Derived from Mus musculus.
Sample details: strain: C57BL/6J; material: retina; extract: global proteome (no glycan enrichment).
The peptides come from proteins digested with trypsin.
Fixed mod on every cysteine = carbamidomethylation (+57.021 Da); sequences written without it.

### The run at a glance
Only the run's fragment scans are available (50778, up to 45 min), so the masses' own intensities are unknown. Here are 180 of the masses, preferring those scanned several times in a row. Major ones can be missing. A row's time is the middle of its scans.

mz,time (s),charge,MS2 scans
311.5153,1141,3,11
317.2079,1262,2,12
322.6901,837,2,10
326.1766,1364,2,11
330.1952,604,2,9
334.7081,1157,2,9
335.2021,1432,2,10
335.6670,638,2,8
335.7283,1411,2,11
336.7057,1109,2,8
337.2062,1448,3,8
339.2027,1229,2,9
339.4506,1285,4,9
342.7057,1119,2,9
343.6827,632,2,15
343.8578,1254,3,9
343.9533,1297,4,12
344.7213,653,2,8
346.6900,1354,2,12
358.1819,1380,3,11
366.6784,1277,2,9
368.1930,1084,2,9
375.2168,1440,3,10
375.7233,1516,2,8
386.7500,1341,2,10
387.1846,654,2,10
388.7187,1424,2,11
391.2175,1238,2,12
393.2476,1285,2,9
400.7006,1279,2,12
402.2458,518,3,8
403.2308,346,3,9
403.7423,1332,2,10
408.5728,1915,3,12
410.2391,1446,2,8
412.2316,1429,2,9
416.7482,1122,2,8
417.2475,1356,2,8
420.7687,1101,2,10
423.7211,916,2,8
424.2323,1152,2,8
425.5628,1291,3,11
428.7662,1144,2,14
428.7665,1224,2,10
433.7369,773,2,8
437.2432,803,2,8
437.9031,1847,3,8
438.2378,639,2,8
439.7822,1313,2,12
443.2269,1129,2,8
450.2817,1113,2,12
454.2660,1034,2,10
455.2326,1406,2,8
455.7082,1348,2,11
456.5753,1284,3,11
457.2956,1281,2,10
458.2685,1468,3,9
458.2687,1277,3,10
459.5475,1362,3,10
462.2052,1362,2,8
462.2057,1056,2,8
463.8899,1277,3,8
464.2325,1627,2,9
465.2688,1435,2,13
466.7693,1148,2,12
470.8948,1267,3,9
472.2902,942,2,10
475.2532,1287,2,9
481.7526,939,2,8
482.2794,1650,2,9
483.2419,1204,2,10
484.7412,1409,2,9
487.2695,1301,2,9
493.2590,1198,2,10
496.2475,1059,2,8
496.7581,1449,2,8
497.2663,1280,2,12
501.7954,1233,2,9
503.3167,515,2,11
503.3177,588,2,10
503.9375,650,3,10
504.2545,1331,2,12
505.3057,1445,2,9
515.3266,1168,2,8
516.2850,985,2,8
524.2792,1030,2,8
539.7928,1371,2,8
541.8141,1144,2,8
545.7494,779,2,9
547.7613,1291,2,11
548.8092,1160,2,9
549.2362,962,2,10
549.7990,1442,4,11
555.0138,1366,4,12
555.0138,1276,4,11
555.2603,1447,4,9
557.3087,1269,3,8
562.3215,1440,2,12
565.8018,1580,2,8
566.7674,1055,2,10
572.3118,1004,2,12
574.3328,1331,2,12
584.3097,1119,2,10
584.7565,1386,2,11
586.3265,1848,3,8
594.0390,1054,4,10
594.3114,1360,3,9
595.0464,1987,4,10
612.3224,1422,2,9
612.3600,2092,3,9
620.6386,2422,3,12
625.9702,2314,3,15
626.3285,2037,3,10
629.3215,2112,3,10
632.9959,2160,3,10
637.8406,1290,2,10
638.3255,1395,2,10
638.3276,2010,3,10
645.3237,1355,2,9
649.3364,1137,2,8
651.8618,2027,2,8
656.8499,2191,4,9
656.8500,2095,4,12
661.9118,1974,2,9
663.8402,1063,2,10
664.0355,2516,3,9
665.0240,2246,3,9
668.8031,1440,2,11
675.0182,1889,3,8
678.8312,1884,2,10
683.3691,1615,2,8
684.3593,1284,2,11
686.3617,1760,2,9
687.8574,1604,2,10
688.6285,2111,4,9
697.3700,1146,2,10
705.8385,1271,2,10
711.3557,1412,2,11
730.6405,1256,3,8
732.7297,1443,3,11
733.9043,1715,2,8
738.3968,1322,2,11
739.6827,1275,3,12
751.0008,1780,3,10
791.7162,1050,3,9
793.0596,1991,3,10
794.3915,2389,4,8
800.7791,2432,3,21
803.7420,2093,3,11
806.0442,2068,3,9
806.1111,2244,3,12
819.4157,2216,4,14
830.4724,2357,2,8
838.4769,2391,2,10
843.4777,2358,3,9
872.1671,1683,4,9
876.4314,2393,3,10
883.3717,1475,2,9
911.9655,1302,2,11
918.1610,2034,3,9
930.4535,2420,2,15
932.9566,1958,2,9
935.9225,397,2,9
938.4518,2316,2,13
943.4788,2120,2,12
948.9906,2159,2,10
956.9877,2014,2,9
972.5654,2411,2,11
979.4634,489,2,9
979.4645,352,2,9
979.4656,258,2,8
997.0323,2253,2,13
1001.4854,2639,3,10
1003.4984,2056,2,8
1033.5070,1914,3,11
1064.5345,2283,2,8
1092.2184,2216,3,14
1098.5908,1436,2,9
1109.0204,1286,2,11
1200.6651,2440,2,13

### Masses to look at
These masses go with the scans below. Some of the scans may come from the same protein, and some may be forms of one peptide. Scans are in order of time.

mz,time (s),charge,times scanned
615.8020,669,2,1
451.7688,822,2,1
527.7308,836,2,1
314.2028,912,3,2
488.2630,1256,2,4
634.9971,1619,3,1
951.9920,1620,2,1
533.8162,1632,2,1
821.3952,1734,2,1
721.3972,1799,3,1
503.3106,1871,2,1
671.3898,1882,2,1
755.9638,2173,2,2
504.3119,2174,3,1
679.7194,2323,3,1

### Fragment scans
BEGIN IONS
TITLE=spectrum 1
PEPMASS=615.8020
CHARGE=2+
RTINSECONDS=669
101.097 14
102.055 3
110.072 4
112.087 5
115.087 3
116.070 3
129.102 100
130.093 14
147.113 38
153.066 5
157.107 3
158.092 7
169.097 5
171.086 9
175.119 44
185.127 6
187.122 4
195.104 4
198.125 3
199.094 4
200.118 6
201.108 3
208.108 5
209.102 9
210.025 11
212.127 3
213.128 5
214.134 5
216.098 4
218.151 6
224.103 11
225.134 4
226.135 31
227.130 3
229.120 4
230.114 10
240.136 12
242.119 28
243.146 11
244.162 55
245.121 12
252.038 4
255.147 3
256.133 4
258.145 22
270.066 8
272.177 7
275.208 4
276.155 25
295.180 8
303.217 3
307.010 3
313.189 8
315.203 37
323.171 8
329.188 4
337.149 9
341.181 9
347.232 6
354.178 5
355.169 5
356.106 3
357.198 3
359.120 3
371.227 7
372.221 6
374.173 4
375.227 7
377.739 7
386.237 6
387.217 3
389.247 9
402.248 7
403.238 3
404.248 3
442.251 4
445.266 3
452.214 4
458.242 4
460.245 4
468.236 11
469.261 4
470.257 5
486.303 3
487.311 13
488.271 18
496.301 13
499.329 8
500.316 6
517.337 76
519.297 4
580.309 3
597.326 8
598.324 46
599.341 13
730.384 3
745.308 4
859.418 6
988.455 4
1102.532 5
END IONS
Proposed sequence: KNEEDENKPK
Posterior probability: 99%
Identified fragments:
ion	m/z
E immonium	102.055
y1-H2O+	129.102
y1+	147.113
b2-H2O+	225.134
b2+	243.146
y2+	244.162
b3-H2O+	354.178
y4+	486.303
y5-H2O+	597.326
y5-NH3+	598.324
y6+	730.384
b6+	745.308
y7+	859.418
y8+	988.455

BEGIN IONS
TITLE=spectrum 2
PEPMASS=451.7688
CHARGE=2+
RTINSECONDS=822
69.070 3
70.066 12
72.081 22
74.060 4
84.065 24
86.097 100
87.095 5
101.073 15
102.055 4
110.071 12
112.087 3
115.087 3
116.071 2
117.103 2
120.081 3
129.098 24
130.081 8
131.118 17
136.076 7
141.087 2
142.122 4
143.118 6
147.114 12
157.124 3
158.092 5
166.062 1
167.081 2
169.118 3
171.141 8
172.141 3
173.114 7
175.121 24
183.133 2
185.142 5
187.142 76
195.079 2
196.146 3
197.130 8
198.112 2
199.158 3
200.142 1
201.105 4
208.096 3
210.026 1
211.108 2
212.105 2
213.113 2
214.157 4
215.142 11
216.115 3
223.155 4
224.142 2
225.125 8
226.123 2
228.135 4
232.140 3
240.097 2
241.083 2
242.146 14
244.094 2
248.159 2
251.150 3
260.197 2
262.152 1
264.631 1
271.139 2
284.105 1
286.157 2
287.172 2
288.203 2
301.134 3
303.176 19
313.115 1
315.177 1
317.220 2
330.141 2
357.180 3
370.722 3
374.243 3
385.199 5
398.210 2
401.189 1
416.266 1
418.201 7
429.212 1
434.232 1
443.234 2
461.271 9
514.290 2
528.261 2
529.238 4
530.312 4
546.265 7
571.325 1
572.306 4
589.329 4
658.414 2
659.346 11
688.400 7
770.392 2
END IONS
Proposed sequence: TIVQSGGIK
Posterior probability: 99%
Identified fragments:
ion	m/z
V immonium	72.081
a1+	74.060
L/I immonium	86.097
y1+	147.114
a2+	187.142
b2-H2O+	197.130
b2+	215.142
int. GGI	228.135
y2+	260.197
y3+	317.220
int. QSGG	330.141
y4+	374.243
y5+	461.271
y6-H2O+	571.325
y6-NH3+	572.306
y6+	589.329
y7+	688.400

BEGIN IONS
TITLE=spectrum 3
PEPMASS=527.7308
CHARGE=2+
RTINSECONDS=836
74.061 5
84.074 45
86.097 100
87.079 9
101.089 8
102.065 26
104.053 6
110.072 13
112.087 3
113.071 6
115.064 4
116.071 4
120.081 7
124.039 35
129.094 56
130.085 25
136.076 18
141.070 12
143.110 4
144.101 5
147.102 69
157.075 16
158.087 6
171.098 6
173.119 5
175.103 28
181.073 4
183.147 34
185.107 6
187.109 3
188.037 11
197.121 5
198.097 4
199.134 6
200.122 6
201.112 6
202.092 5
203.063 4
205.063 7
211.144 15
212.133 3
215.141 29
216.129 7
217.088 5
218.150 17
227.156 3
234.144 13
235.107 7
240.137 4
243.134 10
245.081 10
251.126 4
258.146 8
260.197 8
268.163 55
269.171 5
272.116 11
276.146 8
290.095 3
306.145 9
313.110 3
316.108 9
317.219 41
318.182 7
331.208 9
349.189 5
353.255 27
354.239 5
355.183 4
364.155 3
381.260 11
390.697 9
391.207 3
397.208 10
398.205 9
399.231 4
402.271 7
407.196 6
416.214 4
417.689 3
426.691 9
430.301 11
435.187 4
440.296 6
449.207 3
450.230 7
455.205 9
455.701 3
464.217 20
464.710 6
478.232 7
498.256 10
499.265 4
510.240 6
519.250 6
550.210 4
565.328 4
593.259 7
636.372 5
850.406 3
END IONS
Proposed sequence: GM[Oxidation]GSLDAMEK
Posterior probability: 90%
Identified fragments:
ion	m/z
L/I immonium	86.097
M immonium	104.053
y1-NH3+	130.085
b2+	205.063
y2-H2O+	258.146
b5-CH4SO+	398.205
y3+	407.196
y4+	478.232
y5+	593.259
y8+	850.406

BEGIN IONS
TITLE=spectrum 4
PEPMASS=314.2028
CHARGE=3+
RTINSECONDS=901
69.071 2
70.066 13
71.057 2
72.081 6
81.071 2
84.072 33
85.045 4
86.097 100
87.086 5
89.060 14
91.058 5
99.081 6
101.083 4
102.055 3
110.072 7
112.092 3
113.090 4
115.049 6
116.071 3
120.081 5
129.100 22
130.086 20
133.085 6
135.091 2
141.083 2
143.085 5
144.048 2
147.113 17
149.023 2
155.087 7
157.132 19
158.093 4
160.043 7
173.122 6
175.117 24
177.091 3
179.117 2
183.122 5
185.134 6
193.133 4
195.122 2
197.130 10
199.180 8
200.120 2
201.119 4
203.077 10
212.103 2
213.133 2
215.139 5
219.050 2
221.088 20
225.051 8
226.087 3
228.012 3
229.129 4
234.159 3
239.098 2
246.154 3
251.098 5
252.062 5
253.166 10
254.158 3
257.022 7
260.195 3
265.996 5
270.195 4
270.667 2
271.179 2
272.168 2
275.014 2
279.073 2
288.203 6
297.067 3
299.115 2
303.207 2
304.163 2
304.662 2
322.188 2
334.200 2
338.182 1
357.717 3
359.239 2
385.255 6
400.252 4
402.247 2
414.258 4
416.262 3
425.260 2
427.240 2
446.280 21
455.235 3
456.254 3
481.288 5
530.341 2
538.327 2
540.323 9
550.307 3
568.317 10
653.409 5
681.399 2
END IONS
Proposed sequence: KRPADLIK
Posterior probability: 50%
Identified fragments:
ion	m/z
P immonium	70.066
L/I immonium	86.097
y1-NH3+	130.086
y1+	147.113
y2+	260.195
a5+	540.323
b5-H2O+	550.307
b5+	568.317
a6+	653.409
b6+	681.399

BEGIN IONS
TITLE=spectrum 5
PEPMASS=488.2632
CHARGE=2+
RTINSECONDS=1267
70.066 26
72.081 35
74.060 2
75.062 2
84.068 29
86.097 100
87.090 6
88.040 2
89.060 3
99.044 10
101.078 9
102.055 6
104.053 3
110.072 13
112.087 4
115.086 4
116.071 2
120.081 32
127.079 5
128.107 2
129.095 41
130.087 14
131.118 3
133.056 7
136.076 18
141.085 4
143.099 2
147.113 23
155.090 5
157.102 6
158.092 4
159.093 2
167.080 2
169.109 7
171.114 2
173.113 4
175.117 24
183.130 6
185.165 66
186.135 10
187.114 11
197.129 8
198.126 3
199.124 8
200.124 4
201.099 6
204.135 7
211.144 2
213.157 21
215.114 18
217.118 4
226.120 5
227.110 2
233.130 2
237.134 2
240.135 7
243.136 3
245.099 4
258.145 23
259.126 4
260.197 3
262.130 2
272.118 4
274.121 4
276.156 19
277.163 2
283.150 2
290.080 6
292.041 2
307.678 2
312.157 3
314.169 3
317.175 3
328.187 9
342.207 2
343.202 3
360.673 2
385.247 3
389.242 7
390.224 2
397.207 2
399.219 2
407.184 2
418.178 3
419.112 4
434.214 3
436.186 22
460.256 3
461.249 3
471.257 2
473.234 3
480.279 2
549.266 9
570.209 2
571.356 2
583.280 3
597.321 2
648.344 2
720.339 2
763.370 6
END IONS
Proposed sequence: LVDVICEK
Posterior probability: 99%
Identified fragments:
ion	m/z
V immonium	72.081
L/I immonium	86.097
D immonium	88.040
E immonium	102.055
y1-NH3+	130.087
y1+	147.113
a2+	185.165
b2+	213.157
y2-H2O+	258.145
y2-NH3+	259.126
int. IC	274.121
y2+	276.156
int. CE	290.080
int. VDV	314.169
b3+	328.187
y3-H2O+	418.178
y3+	436.186
y4+	549.266
y5+	648.344
y6+	763.370

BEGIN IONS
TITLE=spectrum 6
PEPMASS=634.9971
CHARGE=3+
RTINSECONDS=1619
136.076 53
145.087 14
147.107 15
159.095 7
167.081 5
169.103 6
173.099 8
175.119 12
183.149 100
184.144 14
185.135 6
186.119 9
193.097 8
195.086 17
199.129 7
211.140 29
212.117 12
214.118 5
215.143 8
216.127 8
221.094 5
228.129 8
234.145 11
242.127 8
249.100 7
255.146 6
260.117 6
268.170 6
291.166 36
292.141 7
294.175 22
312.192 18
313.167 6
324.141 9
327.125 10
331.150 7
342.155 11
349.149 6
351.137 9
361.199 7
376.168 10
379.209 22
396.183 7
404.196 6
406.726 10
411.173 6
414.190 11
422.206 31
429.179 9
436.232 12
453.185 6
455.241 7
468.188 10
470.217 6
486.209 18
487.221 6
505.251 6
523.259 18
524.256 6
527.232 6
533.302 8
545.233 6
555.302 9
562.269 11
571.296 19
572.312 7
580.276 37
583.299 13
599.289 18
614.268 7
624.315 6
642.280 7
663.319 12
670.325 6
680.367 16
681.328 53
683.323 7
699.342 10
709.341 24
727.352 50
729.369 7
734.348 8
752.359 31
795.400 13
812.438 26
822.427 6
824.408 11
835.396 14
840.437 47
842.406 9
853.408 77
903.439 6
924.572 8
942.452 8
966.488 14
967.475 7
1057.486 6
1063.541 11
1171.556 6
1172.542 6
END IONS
Proposed sequence: IQHGFSGIPITATGTMGSK
Posterior probability: 99%
Identified fragments:
ion	m/z
int. HG	195.086
y2+	234.145
y3+	291.166
int. PIT	312.192
int. HGF	342.155
int. GFSG	349.149
b3-H2O+	361.199
b3+	379.209
y4-H2O+	404.196
y4+	422.206
b4+	436.232
int. QHGF	470.217
y5+	523.259
a5+	555.302
y6-H2O+	562.269
y6+	580.276
b5+	583.299
y7-H2O+	663.319
b6+	670.325
y7+	681.328
b7-H2O+	709.341
b7+	727.352
y8-H2O+	734.348
y8+	752.359
a8+	812.438
b8-H2O+	822.427
y9-H2O+	835.396
b8+	840.437
y9+	853.408
y10+	966.488
y11+	1063.541

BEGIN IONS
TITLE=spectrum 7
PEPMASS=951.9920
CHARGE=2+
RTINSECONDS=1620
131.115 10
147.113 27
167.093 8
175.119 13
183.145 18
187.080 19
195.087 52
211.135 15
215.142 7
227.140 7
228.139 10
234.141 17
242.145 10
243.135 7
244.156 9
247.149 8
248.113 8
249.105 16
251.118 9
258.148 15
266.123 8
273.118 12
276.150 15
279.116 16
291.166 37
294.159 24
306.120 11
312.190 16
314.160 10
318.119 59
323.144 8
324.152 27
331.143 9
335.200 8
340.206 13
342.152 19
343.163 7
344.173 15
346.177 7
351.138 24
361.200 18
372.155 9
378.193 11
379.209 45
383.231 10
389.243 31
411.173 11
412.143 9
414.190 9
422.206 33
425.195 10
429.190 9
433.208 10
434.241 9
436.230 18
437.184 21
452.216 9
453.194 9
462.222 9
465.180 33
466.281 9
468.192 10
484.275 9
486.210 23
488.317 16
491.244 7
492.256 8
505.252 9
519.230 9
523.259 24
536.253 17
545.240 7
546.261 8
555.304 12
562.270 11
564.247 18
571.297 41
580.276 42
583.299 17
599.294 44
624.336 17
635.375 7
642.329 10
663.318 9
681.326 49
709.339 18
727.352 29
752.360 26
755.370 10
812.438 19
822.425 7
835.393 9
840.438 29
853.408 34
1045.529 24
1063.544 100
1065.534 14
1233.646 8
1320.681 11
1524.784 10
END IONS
The same neutral mass as scan 6, in a different charge state and at about the same time. Shared peaks include that scan's y3+, y4+, y5+, y6+, y7+, y8+, y9+ and y11+.
Proposed sequence: IQHGFSGIPITATGTMGSK
Posterior probability: 99%
Identified fragments:
ion	m/z
y1+	147.113
y3+	291.166
int. PIT	312.190
int. QHG	323.144
b3-H2O+	361.200
b3+	379.209
int. PITA	383.231
y4+	422.206
int. HGFS	429.190
b4+	436.230
int. PITAT	484.275
y5+	523.259
a5+	555.304
y6-H2O+	562.270
y6+	580.276
b5+	583.299
y7-H2O+	663.318
y7+	681.326
b7-H2O+	709.339
b7+	727.352
y8+	752.360
a8+	812.438
b8-H2O+	822.425
y9-H2O+	835.393
b8+	840.438
y9+	853.408
y11-H2O+	1045.529
y11+	1063.544
y13+	1233.646
y14+	1320.681
y16+	1524.784

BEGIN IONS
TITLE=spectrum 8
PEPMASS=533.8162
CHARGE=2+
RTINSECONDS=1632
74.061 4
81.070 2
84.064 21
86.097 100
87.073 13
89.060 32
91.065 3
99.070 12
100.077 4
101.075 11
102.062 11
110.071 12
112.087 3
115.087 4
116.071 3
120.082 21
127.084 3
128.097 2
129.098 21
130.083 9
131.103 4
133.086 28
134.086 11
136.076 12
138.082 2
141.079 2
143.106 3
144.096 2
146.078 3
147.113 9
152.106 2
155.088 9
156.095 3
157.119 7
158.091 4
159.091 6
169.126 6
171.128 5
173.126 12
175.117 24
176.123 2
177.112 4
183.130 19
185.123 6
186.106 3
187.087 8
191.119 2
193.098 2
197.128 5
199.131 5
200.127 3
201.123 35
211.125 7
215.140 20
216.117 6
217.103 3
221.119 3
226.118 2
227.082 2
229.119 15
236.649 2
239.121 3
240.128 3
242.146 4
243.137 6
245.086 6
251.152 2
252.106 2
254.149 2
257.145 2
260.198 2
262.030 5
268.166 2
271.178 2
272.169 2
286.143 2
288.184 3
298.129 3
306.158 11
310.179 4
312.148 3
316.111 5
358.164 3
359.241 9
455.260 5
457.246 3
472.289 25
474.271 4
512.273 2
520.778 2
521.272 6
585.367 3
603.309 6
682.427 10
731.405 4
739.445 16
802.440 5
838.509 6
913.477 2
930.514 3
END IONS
Proposed sequence: EVVGPLPSLR
Posterior probability: 99%
Identified fragments:
ion	m/z
L/I immonium	86.097
R-NH3 immonium	112.087
y1-NH3+	158.091
y1+	175.117
a2+	201.123
b2+	229.119
int. VGP	254.149
int. GPL	268.166
y2-NH3+	271.178
b3-H2O+	310.179
y4-NH3+	455.260
y4+	472.289
y5+	585.367
y6+	682.427
y7+	739.445
y8+	838.509

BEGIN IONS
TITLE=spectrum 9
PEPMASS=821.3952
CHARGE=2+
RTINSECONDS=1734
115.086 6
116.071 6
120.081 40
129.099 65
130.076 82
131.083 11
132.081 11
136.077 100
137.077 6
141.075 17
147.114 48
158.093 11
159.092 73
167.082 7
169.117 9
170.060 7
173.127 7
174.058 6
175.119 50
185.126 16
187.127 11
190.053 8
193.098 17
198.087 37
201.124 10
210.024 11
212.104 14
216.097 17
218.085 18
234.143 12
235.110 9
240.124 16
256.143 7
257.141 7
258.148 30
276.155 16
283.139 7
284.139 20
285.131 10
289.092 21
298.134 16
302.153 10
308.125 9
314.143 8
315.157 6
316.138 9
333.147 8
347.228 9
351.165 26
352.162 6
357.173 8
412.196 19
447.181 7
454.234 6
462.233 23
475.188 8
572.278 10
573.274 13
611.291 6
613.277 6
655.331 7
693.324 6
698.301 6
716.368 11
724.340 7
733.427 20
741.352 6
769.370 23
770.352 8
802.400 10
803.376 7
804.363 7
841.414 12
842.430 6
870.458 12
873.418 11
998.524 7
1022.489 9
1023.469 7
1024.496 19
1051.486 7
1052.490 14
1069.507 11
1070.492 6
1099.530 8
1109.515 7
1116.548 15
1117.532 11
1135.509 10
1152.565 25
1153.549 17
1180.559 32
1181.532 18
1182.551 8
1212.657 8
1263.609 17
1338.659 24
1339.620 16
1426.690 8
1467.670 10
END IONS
Proposed sequence: ASGYFSRPWQWEK
Posterior probability: 99%
Identified fragments:
ion	m/z
F immonium	120.081
a2+	131.083
Y immonium	136.077
y1+	147.114
W immonium	159.092
b3-H2O+	198.087
b3+	216.097
y2-H2O+	258.148
y2+	276.155
int. SGY	308.125
int. PWQ	412.196
y3+	462.233
y4-H2O+	572.278
y4-NH3+	573.274
b7+	769.370
y6+	873.418
a9+	1024.496
b9+	1052.490
y8-NH3+	1099.530
y8+	1116.548
b10+	1180.559
y9+	1263.609
y10+	1426.690

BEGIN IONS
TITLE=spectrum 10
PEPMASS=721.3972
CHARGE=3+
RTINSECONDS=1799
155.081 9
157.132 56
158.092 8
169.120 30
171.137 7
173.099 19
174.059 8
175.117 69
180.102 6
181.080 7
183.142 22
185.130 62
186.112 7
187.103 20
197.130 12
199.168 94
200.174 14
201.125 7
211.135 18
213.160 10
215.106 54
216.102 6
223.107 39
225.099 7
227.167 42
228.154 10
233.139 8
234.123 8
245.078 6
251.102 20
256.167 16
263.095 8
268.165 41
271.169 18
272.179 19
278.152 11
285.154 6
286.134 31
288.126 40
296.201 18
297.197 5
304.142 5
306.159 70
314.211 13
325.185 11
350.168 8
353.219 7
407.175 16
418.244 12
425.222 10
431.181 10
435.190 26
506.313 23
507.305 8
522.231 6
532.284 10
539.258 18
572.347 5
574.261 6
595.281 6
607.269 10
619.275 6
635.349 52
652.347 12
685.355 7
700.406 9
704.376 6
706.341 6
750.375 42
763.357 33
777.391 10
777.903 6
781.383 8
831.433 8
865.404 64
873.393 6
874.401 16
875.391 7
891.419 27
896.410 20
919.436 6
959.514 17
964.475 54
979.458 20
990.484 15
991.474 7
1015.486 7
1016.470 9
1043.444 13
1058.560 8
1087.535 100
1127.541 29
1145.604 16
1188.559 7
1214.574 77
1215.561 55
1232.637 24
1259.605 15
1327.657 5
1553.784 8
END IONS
Proposed sequence: ATILPLPSHSSVQMQNLVAR
Posterior probability: 90%
Identified fragments:
ion	m/z
b2-H2O+	155.081
y1-NH3+	158.092
y1+	175.117
b3-H2O+	268.165
y5+	572.347
y12++	685.355
y6+	700.406
y14++	777.391
y7+	831.433
y8+	959.514
y9+	1058.560
y10+	1145.604
y11+	1232.637
y14+	1553.784

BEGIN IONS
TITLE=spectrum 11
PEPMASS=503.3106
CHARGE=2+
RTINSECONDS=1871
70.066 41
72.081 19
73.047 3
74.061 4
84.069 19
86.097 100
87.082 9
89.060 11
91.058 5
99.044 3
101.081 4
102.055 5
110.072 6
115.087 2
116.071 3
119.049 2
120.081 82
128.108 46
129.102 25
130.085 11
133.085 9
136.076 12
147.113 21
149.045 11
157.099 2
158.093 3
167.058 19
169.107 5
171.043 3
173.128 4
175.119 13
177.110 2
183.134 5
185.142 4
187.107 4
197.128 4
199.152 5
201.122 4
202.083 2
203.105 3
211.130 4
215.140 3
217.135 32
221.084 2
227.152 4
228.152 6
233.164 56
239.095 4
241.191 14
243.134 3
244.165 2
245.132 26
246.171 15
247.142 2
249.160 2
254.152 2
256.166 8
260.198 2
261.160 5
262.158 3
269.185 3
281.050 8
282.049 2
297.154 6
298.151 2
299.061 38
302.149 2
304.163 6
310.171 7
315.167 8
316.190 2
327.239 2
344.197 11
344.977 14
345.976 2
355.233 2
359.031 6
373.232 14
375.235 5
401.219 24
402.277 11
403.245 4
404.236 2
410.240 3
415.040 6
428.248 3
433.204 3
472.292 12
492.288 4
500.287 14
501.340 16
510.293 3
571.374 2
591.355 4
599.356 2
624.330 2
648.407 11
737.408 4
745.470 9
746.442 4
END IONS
Proposed sequence: FIPFVGVVK
Posterior probability: 98%
Identified fragments:
ion	m/z
P immonium	70.066
V immonium	72.081
L/I immonium	86.097
F immonium	120.081
y1-H2O+	129.102
y1-NH3+	130.085
y1+	147.113
a2+	233.164
int. VGV	256.166
b2+	261.160
int. FVG	304.163
y6-NH3++	316.190
y3-H2O+	327.239
int. PFV	344.197
int. VGVV	355.233
y7++	373.232
int. PFVG	401.219
y4+	402.277
int. PFVGV	500.287
y5+	501.340
int. PFVGVV	599.356
y6+	648.407
y7+	745.470

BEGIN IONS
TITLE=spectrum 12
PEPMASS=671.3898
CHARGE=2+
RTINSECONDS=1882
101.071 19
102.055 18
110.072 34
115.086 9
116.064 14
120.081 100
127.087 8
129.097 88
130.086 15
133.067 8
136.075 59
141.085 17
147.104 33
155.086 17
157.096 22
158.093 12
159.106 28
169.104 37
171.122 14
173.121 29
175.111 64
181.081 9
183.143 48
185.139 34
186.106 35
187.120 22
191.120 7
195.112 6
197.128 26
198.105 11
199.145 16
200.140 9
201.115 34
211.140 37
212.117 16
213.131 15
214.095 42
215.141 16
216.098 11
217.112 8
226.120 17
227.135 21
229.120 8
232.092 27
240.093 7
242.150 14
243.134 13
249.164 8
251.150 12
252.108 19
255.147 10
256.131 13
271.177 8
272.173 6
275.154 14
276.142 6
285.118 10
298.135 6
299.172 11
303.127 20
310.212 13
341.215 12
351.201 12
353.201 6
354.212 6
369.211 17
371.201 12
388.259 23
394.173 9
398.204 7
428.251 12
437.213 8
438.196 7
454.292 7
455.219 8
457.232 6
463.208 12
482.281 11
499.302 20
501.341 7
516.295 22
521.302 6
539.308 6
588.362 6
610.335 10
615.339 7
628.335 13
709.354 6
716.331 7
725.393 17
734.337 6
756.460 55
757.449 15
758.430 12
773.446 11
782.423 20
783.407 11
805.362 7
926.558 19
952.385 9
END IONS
Proposed sequence: SSGALGLPASLLGAK
Posterior probability: 90%
Identified fragments:
ion	m/z
y1-NH3+	130.086
y2-H2O+	200.140
b3+	232.092
b4-H2O+	285.118
b4+	303.127
y4+	388.259
b5-H2O+	398.204
b6-H2O+	455.219
y5+	501.341
y6+	588.362
y8+	756.460
y10+	926.558

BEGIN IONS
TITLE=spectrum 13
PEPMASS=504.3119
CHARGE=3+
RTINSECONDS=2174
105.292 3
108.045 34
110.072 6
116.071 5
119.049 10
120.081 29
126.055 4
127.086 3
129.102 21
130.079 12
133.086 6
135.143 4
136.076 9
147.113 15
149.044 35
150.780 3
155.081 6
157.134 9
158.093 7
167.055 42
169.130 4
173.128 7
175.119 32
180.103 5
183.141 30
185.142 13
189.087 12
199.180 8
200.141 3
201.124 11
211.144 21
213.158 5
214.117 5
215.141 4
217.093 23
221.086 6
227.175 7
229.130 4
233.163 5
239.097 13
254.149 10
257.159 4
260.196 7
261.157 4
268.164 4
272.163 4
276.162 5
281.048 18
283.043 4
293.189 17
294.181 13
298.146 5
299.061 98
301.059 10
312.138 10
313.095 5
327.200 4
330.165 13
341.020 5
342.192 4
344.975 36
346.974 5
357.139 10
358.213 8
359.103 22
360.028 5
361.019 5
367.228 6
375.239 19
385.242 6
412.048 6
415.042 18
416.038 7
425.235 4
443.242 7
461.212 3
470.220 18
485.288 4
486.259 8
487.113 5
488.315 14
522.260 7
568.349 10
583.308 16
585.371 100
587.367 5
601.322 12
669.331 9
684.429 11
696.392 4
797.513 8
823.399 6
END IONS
Proposed sequence: SEILSAILVPLTVR
Posterior probability: 99%
Identified fragments:
ion	m/z
y1-NH3+	158.093
y1+	175.119
a2+	189.087
y2-NH3+	257.159
y5++	293.189
b3+	330.165
y3-NH3+	358.213
y3+	375.239
int. ILSA	385.242
b4-H2O+	425.235
b4+	443.242
y4+	488.315
y5-NH3+	568.349
b6-H2O+	583.308
y5+	585.371
b6+	601.322
y6+	684.429
b7-H2O+	696.392
y7+	797.513

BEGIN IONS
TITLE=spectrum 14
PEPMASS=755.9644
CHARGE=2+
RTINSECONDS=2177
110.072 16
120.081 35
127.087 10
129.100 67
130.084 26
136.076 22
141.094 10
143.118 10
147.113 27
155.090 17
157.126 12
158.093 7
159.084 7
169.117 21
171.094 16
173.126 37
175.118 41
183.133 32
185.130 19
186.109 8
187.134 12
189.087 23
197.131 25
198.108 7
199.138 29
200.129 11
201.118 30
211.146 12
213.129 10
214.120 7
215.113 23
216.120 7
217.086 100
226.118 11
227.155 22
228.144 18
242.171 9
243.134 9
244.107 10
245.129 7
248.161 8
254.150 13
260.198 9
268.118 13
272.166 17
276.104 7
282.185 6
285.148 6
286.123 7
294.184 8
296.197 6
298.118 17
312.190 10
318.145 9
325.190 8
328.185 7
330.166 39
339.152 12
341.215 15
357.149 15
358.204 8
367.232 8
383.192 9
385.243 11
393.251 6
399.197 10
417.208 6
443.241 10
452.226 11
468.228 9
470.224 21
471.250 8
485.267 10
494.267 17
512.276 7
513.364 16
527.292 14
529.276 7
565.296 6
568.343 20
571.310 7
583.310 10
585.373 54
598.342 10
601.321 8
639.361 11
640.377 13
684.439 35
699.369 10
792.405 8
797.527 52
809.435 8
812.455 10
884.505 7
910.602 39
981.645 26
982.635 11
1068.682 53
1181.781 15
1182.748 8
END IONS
The same neutral mass as scan 13, in a different charge state and at about the same time. The peaks in common include that scan's b3+, b6+, y1+, y5+, y6+ and y7+.
Proposed sequence: SEILSAILVPLTVR
Posterior probability: 99%
Identified fragments:
ion	m/z
y1-NH3+	158.093
y1+	175.118
a2+	189.087
b2+	217.086
int. PLT-H2O	294.184
int. PLT	312.190
b3+	330.166
y3-NH3+	358.204
int. ILSA	385.243
b5-H2O+	512.276
y5-NH3+	568.343
b6-H2O+	583.310
y5+	585.373
b6+	601.321
y6+	684.439
y7+	797.527
y8+	910.602
y9+	981.645
y10+	1068.682
y11+	1181.781

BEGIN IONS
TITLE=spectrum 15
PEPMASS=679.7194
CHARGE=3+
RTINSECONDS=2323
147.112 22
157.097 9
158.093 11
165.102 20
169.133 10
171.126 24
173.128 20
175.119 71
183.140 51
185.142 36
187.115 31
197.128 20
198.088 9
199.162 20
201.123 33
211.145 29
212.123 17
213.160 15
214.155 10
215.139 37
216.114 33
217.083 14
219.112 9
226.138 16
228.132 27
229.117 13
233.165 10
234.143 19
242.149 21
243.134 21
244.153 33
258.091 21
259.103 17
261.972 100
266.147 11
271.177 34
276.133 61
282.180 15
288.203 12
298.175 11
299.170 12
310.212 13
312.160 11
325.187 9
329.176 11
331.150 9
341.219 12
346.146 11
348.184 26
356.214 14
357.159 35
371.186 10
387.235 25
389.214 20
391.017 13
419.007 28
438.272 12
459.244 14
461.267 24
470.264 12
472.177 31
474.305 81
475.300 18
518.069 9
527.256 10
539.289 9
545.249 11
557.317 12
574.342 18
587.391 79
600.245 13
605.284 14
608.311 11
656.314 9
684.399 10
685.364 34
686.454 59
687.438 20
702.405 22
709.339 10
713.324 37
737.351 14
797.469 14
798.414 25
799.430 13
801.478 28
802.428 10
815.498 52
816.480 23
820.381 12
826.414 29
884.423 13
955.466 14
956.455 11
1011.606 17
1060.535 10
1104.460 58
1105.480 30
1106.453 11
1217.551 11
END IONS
Proposed sequence: IPCVDAGLISPLVQLLNSK
Posterior probability: 90%
Identified fragments:
ion	m/z
y1+	147.112
b2+	211.145
y2+	234.143
y3+	348.184
y4+	461.267
y5-NH3+	557.317
y5+	574.342
b6+	656.314
y6-H2O+	684.399
y6+	702.405
b7+	713.324
a8+	798.414
y7+	801.478
b8+	826.414
y9+	1011.606

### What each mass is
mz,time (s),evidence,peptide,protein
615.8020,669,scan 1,KNEEDENKPK,Kiaa0513
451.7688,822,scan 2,TIVQSGGIK,Rap1gds1
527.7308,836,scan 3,GM[Oxidation]GSLDAMEK,Impdh1
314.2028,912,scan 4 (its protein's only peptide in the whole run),KRPADLIK (uncertain),"Uncharacterized protein (Q8BJE4), if the peptide is right (rests on one peptide)"
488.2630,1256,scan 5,LVDVICEK,Rab3a
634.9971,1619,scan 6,IQHGFSGIPITATGTMGSK,Impdh1
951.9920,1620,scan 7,IQHGFSGIPITATGTMGSK,Impdh1
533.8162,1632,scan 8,EVVGPLPSLR,Casz1
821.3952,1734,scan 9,ASGYFSRPWQWEK,Rbbp9
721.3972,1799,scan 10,ATILPLPSHSSVQMQNLVAR,Casz1
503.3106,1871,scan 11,FIPFVGVVK,Pacs2
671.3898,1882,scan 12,SSGALGLPASLLGAK,Casz1
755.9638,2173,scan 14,SEILSAILVPLTVR,Fto
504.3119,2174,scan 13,SEILSAILVPLTVR,Fto
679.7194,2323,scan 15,IPCVDAGLISPLVQLLNSK,Rap1gds1

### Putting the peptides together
- Scans 2 and 15: 2 peptides of Rap1 GTPase-GDP dissociation stimulator 1 (Rap1gds1, E9Q912). These scans cover residues 83-101 and 485-493 of its 607 residues.
- Scans 3, 6 and 7: 2 peptides of Inosine-5'-monophosphate dehydrogenase 1 (Impdh1, P50096). These scans cover residues 135-153 and 413-422 of its 514 residues.
- Scans 8, 10 and 12: 3 peptides of Zinc finger protein castor homolog 1 (Casz1, Q9CWL2). These scans cover residues 267-276, 288-307 and 698-712 of its 1761 residues.